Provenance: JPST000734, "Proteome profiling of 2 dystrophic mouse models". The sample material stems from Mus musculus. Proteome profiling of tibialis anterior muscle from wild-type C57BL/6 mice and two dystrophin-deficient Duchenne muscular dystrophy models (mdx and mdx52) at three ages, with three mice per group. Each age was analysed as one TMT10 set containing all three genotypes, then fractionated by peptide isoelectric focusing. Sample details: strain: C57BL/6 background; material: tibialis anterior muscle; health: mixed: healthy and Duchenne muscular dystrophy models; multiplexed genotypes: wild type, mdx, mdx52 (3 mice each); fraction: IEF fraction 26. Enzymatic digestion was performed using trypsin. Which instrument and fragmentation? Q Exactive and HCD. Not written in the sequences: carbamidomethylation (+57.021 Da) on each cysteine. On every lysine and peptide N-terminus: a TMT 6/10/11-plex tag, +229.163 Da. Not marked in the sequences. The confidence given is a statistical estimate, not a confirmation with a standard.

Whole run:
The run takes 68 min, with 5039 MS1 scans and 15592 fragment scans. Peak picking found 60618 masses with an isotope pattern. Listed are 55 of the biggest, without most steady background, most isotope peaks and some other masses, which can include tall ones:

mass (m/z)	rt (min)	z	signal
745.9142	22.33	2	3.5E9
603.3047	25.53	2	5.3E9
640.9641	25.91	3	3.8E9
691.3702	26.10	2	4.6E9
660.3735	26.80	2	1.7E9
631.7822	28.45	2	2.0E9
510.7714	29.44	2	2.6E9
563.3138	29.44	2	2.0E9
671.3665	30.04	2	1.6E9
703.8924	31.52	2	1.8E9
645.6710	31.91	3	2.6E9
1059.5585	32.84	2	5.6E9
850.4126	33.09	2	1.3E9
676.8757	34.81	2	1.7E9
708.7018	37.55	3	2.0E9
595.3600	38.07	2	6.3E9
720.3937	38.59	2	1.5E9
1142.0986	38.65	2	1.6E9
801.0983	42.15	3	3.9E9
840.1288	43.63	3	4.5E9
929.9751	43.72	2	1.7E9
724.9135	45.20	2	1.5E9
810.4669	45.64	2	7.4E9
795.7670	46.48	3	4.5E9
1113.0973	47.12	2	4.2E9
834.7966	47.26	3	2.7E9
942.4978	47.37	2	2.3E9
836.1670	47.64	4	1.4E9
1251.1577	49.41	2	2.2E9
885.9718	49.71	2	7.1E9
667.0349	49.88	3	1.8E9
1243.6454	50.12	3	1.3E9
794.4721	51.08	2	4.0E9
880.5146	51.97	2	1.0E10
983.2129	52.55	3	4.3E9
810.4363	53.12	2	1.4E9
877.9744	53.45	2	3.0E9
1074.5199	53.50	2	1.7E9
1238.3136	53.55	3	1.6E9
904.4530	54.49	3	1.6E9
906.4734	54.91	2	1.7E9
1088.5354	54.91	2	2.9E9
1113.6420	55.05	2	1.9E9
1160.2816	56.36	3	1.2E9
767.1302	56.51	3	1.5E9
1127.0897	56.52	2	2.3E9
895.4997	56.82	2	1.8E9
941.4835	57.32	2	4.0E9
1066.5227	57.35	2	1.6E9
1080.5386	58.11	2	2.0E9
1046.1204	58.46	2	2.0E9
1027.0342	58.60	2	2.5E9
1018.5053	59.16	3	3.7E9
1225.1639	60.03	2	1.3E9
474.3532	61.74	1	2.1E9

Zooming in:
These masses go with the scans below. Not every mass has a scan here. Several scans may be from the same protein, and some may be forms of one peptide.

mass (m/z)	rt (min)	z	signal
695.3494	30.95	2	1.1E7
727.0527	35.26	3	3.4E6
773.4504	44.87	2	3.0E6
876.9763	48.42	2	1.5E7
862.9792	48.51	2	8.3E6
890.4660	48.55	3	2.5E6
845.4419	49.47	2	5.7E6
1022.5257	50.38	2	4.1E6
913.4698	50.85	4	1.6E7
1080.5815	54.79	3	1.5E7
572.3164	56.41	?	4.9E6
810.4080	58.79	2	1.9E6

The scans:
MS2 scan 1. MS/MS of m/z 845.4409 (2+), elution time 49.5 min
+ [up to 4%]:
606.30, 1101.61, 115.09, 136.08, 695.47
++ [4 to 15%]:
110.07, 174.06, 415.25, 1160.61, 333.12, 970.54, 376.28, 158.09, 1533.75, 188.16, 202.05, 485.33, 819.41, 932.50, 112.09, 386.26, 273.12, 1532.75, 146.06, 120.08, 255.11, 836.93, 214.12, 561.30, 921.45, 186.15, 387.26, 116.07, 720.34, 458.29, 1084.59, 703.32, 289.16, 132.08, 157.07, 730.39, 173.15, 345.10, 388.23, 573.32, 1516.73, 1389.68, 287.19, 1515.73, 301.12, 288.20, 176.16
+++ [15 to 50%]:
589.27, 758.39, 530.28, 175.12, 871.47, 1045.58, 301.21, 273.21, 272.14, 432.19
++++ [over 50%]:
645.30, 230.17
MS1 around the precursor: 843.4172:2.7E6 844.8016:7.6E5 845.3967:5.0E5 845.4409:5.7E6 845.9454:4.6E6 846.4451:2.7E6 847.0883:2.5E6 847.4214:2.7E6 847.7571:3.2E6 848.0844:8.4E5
Candidates, best first:
1. ANDDIIVNW[Dioxidation]VNR (prob. 90%)
From: Plastin-3 (Pls3, Q99K51)
Labelled peaks: 112.09: imm R-NH3, 158.09: y1-NH3+, 175.12: y1+, 214.12: VN internal, 230.17: tag ion, 272.14: y2-NH3+, 273.21: a1+, 289.16: y2+, 301.21: b1+, 333.12: NW[Dioxidation] internal, 345.10: NDD internal, 387.26: a2+, 388.23: y3+, 415.25: b2+, 432.19: VNW[Dioxidation] internal, 530.28: b3+, 589.27: y4-NH3+, 606.30: y4+, 645.30: b4+, 703.32: y5-NH3+, 720.34: y5+, 730.39: a5+, 758.39: b5+, 819.41: y6+, 836.93: parent-NH3++, 871.47: b6+, 932.50: y7+, 970.54: b7+, 1045.58: y8+, 1084.59: b8+, 1160.61: y9+, 1389.68: y11+

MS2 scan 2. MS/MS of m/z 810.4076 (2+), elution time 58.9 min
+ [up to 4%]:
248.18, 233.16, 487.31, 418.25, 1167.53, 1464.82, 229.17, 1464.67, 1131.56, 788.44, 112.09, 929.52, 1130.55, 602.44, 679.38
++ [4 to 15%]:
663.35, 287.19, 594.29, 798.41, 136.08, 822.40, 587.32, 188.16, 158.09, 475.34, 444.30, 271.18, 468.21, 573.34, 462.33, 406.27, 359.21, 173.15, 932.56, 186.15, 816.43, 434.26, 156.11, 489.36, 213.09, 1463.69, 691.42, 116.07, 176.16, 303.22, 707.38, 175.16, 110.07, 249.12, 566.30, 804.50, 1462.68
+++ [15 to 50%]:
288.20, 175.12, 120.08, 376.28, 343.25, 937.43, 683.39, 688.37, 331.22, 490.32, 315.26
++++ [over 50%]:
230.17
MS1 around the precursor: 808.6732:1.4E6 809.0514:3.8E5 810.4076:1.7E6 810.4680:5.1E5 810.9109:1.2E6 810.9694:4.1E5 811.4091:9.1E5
Candidates, best first:
1. GFCIDDFTFLR (prob. 99%)
From: Sodium channel protein type 4 subunit alpha (Scn4a, Q9ER60)
Labelled peaks: 112.09: imm R-NH3, 120.08: imm F, 158.09: y1-NH3+, 175.12: y1+, 230.17: tag ion, 271.18: y2-NH3+, 287.19: b1+, 288.20: y2+, 406.27: a2+, 418.25: y3-NH3+, 434.26: b2+, 566.30: a3+, 594.29: b3+, 679.38: a4+, 683.39: y5+, 707.38: b4+, 798.41: y6+, 822.40: b5+, 937.43: b6+, 1167.53: b8-H2O+

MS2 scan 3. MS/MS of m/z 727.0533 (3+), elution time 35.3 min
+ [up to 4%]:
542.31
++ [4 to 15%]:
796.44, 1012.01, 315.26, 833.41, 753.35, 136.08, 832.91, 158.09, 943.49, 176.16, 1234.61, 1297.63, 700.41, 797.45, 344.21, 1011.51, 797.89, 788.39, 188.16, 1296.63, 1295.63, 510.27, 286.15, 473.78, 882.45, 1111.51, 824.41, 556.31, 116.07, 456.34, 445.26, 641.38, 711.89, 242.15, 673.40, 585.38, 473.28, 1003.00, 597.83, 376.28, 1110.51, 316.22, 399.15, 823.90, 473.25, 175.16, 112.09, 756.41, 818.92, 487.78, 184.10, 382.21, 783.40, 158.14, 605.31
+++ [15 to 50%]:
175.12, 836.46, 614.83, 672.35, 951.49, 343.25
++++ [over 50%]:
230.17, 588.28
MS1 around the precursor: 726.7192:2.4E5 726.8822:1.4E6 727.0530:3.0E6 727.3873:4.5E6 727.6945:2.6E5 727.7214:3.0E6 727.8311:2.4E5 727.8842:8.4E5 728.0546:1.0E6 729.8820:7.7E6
Candidates, best first:
1. NEDKPADDYSAVLQR (prob. 99%)
From: Sarcalumenin (Srl, Q7TQ48)
Labelled peaks: 112.09: imm R-NH3, 136.08: imm Y, 158.09: y1-NH3+, 175.12: y1+, 230.17: tag ion, 242.15: LQ internal, 286.15: y2-NH3+, 316.22: a1+, 344.21: b1+, 399.15: PADD internal, 445.26: a2+, 473.25: b2+, 588.28: b3+, 614.83: b7++, 641.38: DKPA internal, 672.35: b8++, 673.40: y6+, 788.39: b10-H2O++, 796.44: y12++, 823.90: b11-H2O++, 824.41: b11-H2O++ M+1, 832.91: b11++, 833.41: b11++ M+1, 836.46: y7+, 882.45: b12++, 951.49: y8+, 1234.61: y11+

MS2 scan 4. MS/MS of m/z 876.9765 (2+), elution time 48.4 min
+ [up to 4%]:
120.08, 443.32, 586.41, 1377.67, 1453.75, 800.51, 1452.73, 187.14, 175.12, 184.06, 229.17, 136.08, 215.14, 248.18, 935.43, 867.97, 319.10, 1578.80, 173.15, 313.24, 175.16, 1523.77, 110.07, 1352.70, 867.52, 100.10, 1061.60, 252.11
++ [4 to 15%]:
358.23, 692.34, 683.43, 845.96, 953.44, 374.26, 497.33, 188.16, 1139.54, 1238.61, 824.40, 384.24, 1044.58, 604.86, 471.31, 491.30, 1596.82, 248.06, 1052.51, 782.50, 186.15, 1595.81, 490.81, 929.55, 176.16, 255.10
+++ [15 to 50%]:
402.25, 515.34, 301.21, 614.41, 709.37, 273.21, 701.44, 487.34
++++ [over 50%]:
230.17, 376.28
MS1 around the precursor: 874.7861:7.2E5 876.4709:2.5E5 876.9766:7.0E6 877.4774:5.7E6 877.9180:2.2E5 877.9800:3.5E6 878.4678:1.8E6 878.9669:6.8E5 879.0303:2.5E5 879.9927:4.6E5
Candidates, best first:
1. ATIVSVEDW[Dioxidation]DK (prob. 90%)
From: E3 ubiquitin-protein ligase RNF123 (Rnf123, Q5XPI3)
Labelled peaks: 187.14: TI-CO internal, 215.14: TI internal, 230.17: tag ion, 273.21: a1+, 301.21: b1+, 374.26: a2+, 376.28: y1+, 384.24: b2-H2O+, 402.25: b2+, 487.34: a3+, 491.30: y2+, 497.33: b3-H2O+, 515.34: b3+, 586.41: a4+, 614.41: b4+, 683.43: b5-H2O+, 692.34: y3-NH3+, 701.44: b5+, 709.37: y3+, 782.50: b6-H2O+, 800.51: b6+, 824.40: y4+, 867.97: parent-H2O++, 929.55: b7+, 935.43: y5-H2O+, 953.44: y5+, 1044.58: b8+, 1052.51: y6+, 1139.54: y7+, 1238.61: y8+, 1377.67: b10+, 1452.73: y10+

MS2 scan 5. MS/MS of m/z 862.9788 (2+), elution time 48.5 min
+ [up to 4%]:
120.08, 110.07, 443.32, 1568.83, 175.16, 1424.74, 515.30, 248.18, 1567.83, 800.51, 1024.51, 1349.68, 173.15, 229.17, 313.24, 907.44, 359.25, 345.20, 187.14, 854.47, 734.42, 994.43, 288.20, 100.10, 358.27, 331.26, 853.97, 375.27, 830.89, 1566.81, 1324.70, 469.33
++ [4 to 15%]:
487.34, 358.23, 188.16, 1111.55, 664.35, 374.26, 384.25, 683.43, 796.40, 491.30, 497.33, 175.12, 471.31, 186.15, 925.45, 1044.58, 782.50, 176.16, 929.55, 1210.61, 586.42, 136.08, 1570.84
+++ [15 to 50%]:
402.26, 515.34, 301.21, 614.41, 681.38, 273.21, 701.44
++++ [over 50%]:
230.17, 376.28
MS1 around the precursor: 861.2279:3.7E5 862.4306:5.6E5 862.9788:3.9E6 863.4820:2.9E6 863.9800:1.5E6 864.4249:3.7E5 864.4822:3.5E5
Against scan 4, this peptide measures about 28.00 Da lighter. Shared peaks include scan 4's b3+, b4+, b5+, b6+, b7+, b8+, y1+ and y2+. Moved by the same mass: scan 4's b10+ to 1349.68, y3+ to 681.38, y4+ to 796.40, y5+ to 925.45, y6+ to 1024.51.
Candidates, best first:
1. ATIVSVEDW[Trp->Kynurenin]DK (prob. 90%)
From: E3 ubiquitin-protein ligase RNF123 (Rnf123, Q5XPI3)
Labelled peaks: 230.17: tag ion, 273.21: a1+, 301.21: b1+, 358.27: y1-H2O+, 359.25: y1-NH3+, 374.26: a2+, 376.28: y1+, 384.25: b2-H2O+, 402.26: b2+, 487.34: a3+, 491.30: y2+, 497.33: b3-H2O+, 515.34: b3+, 586.42: a4+, 614.41: b4+, 664.35: y3-NH3+, 681.38: y3+, 683.43: b5-H2O+, 701.44: b5+, 782.50: b6-H2O+, 796.40: y4+, 800.51: b6+, 853.97: parent-H2O++, 854.47: parent-NH3++, 907.44: y5-H2O+, 925.45: y5+, 929.55: b7+, 1024.51: y6+, 1044.58: b8+, 1111.55: y7+, 1210.61: y8+, 1349.68: b10+, 1424.74: y10+

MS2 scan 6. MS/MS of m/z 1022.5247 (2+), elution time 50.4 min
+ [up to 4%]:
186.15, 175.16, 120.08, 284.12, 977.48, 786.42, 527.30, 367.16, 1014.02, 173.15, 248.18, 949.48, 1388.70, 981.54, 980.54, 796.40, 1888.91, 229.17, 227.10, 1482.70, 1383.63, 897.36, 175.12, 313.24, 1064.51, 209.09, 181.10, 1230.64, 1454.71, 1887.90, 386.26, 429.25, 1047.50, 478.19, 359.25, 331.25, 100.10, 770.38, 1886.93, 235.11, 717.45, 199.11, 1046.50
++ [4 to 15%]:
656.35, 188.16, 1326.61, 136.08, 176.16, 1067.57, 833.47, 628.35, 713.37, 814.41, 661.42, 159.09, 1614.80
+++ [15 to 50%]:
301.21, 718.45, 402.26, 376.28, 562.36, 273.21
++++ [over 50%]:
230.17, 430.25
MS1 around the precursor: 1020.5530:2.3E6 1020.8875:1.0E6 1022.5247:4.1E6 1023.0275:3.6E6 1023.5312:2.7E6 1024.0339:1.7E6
Candidates, best first:
1. AEPEGTYSFDGVWK (prob. 99%)
From: Caveolin-3 (Cav3, P51637)
Labelled peaks: 120.08: imm F, 136.08: imm Y, 159.09: imm W, 199.11: EP-CO internal, 209.09: EP-H2O internal, 227.10: EP internal, 230.17: tag ion, 235.11: SF internal, 273.21: a1+, 284.12: PEG internal, 301.21: b1+, 359.25: y1-NH3+, 376.28: y1+, 402.26: a2+, 430.25: b2+, 527.30: b3+, 562.36: y2+, 628.35: a4+, 656.35: b4+, 661.42: y3+, 713.37: b5+, 718.45: y4+, 786.42: a6+, 796.40: b6-H2O+, 814.41: b6+, 833.47: y5+, 949.48: a7+, 977.48: b7+, 980.54: y6+, 981.54: y6+ M+1, 1014.02: parent-NH3++, 1046.50: b8-H2O+, 1064.51: b8+, 1067.57: y7+, 1230.64: y8+, 1326.61: b10+, 1383.63: b11+, 1388.70: y10+, 1454.71: a12+, 1482.70: b12+, 1614.80: y12+

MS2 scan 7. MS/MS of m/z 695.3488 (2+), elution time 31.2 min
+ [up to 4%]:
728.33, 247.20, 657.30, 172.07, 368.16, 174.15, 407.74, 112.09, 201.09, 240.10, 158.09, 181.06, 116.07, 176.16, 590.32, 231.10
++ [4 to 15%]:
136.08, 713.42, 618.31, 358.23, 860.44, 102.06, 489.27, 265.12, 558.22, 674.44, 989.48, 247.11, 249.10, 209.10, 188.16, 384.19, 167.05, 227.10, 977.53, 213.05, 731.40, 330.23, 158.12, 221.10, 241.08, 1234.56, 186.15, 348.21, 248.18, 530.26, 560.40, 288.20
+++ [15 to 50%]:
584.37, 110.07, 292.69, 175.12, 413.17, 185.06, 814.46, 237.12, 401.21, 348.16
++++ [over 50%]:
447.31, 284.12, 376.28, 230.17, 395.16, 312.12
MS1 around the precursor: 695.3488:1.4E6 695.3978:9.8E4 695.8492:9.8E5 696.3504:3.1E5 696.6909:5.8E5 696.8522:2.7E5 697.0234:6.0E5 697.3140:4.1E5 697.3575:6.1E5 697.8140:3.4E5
Candidates, best first:
1. QMEIEEPER (prob. 90%)
From: Sodium channel protein type 4 subunit alpha (Scn4a, Q9ER60)
Labelled peaks: 102.06: imm E, 112.09: imm R-NH3, 158.09: y1-NH3+, 175.12: y1+, 230.17: tag ion, 330.23: a1+, 358.23: b1+, 384.19: y3-NH3+, 401.21: y3+, 489.27: b2+, 530.26: y4+, 590.32: a3+, 618.31: b3+, 731.40: b4+, 860.44: b5+, 989.48: b6+

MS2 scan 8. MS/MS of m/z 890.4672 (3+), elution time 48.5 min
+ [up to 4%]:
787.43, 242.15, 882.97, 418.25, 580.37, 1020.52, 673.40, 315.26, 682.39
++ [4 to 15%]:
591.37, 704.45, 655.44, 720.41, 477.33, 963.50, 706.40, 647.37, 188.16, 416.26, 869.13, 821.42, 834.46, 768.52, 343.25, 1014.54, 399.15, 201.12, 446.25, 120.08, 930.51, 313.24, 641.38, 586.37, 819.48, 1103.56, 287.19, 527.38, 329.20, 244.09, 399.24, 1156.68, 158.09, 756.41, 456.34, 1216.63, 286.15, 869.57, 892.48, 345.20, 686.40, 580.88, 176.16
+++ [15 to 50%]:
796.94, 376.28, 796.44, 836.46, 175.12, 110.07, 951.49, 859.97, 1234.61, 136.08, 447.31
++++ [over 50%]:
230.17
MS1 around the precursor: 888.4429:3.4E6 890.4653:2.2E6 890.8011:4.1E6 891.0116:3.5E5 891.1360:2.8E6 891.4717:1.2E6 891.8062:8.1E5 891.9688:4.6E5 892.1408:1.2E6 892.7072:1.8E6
Relative to scan 3, the neutral mass is about 490.24 Da heavier. Recurring here: scan 3's y1+, y6+, y7+, y8+, y11+ and y12++. Shifted by that mass: scan 3's b1+ to 834.46 (b5+ here), b2+ to 963.50 (b6+ here).
Candidates, best first:
1. TLM[Dioxidation]LNEDKPADDYSAVLQR (prob. 85%)
From: Sarcalumenin (Srl, Q7TQ48)
Labelled peaks: 136.08: imm Y, 158.09: y1-NH3+, 175.12: y1+, 230.17: tag ion, 286.15: y2-NH3+, 399.15: PADD internal, 399.24: y3-NH3+, 416.26: y3+, 586.37: y5+, 641.38: DKPA internal, 673.40: y6+, 720.41: b4+, 787.43: y12-H2O++, 796.44: y12++, 796.94: y12++ M+1, 834.46: b5+, 836.46: y7+, 951.49: y8+, 963.50: b6+, 1234.61: y11+

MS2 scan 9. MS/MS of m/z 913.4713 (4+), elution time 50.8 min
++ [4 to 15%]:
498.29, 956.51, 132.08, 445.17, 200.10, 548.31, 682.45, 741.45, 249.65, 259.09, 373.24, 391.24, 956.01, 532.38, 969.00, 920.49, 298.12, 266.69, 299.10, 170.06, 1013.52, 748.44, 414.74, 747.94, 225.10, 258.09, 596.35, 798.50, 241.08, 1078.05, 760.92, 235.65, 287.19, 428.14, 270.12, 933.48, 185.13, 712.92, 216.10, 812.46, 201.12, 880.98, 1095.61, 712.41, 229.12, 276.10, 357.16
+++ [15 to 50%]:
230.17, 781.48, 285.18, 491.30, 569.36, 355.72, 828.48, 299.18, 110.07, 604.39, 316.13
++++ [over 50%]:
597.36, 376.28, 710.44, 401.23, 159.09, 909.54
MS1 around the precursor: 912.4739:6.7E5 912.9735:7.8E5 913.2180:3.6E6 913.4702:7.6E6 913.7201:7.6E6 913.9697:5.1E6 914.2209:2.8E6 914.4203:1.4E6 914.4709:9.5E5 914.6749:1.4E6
Candidates, best first:
1. GNPVIAQWEEVEDASEEAPLRDRSHIDK selected as M+2 (prob. 90%)
From: a variant or close relative of Sarcalumenin (Srl, Q7TQ48)
Labelled peaks: 110.07: imm H, 159.09: imm W, 185.13: IA internal, 200.10: AQ internal, 201.12: EV-CO internal, 225.10: SH internal, 229.12: EV internal, 230.17: tag ion, 241.08: EE-H2O internal, 259.09: EE internal, 287.19: b1+, 298.12: WE-H2O internal, 316.13: WE internal, 373.24: a2+, 376.28: y1+, 401.23: b2+, 414.74: y5++, 445.17: WEE internal, 491.30: y2+, 498.29: b3+, 569.36: a4+, 597.36: b4+, 604.39: y3+, 682.45: a5+, 710.44: b5+, 741.45: y4+, 781.48: b6+, 828.48: y5+, 909.54: b7+, 1095.61: b8+

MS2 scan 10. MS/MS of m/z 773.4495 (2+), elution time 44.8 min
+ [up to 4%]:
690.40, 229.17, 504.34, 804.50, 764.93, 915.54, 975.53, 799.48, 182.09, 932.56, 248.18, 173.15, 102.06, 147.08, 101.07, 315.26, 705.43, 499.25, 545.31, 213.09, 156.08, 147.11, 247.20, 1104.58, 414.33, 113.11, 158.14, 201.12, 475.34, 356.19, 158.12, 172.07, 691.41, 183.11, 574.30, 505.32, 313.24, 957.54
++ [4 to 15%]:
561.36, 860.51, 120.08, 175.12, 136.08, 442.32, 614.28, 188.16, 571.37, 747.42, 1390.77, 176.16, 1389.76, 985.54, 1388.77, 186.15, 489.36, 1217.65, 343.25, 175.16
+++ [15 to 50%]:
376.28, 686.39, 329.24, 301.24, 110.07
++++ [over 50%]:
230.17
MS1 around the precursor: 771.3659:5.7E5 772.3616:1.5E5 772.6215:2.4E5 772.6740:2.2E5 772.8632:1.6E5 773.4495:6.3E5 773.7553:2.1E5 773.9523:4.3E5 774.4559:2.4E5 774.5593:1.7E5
Candidates, best first:
1. VLEDLGEGQK (prob. 99%)
From: Plastin-3 (Pls3, Q99K51)
Labelled peaks: 101.07: imm Q, 102.06: imm E, 230.17: tag ion, 301.24: a1+, 329.24: b1+, 376.28: y1+, 414.33: a2+, 442.32: b2+, 504.34: y2+, 561.36: y3+, 571.37: b3+, 686.39: b4+, 690.40: y4+, 747.42: y5+, 764.93: parent-NH3++, 799.48: b5+, 860.51: y6+, 957.54: a7+, 975.53: y7+, 985.54: b7+, 1104.58: y8+, 1217.65: y9+

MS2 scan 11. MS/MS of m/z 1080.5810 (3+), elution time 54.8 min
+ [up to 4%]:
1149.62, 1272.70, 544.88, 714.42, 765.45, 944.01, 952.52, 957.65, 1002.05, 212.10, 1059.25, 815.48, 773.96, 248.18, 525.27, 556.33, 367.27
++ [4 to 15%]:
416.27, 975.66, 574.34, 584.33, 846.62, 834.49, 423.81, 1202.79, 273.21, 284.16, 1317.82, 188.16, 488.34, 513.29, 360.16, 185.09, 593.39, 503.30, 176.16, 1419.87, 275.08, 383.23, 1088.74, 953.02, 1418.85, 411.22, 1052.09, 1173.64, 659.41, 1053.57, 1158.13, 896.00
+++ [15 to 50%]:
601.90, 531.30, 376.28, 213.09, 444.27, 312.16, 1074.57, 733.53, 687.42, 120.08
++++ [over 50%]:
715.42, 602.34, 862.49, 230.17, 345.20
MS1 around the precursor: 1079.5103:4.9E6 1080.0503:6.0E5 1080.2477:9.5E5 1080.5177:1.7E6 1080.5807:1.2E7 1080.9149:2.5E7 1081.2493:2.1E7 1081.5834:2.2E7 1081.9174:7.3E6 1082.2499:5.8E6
Candidates, best first:
1. DVSALFPDVVNCM[Oxidation]QTDNLELKK (prob. 99%)
From: AP-1 complex subunit beta-1 (Ap1b1, O35643)
Labelled peaks: 120.08: imm F, 185.09: PD-CO internal, 213.09: PD internal, 230.17: tag ion, 275.08: NC internal, 312.16: PDV internal, 345.20: b1+, 360.16: FPD internal, 367.27: y2++, 376.28: y1+, 411.22: PDVV internal, 416.27: a2+, 423.81: y3++, 444.27: b2+, 488.34: y4++, 503.30: a3+, 513.29: b3-H2O+, 525.27: PDVVN internal, 531.30: b3+, 544.88: y5++, 574.34: a4+, 584.33: b4-H2O+, 593.39: y6-NH3++, 601.90: y6++, 602.34: b4+, 659.41: y7++, 687.42: a5+, 715.42: b5+, 733.53: y2+, 765.45: y9-NH3++, 773.96: y9++, 834.49: a6+, 846.62: y3+, 862.49: b6+, 957.65: y4-H2O+, 975.66: y4+, 1059.25: parent-CH4SO+++, 1074.57: b8+, 1088.74: y5+, 1173.64: b9+, 1202.79: y6+, 1272.70: b10+, 1317.82: y7+, 1418.85: y8+

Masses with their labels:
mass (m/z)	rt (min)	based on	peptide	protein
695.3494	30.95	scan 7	QMEIEEPER	Scn4a
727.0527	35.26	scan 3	NEDKPADDYSAVLQR	Srl
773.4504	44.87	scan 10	VLEDLGEGQK	Pls3
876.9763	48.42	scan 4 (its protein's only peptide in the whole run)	ATIVSVEDW[Dioxidation]DK	Rnf123 (rests on one peptide)
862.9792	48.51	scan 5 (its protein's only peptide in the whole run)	ATIVSVEDW[Trp->Kynurenin]DK	Rnf123 (rests on one peptide)
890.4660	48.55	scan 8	TLM[Dioxidation]LNEDKPADDYSAVLQR	Srl
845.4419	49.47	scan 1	ANDDIIVNW[Dioxidation]VNR	Pls3
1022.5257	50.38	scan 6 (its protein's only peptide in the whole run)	AEPEGTYSFDGVWK	Cav3 (rests on one peptide)
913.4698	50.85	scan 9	GNPVIAQWEEVEDASEEAPLRDRSHIDK selected as M+2	a variant or close relative of Srl
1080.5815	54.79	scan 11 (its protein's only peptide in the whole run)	DVSALFPDVVNCM[Oxidation]QTDNLELKK	Ap1b1 (rests on one peptide)
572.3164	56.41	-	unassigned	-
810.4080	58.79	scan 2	GFCIDDFTFLR	Scn4a

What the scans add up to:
- Scans 1 and 10: 2 peptides of Plastin-3 (Pls3, Q99K51). These scans cover residues 509-530 of its 630 residues.
- Scans 2 and 7: 2 peptides of Sodium channel protein type 4 subunit alpha (Scn4a, Q9ER60). These scans cover residues 44-52 and 180-190 of its 1841 residues.
- Scans 3, 8 and 9: 3 peptides of Sarcalumenin (Srl, Q7TQ48) or of its close relatives.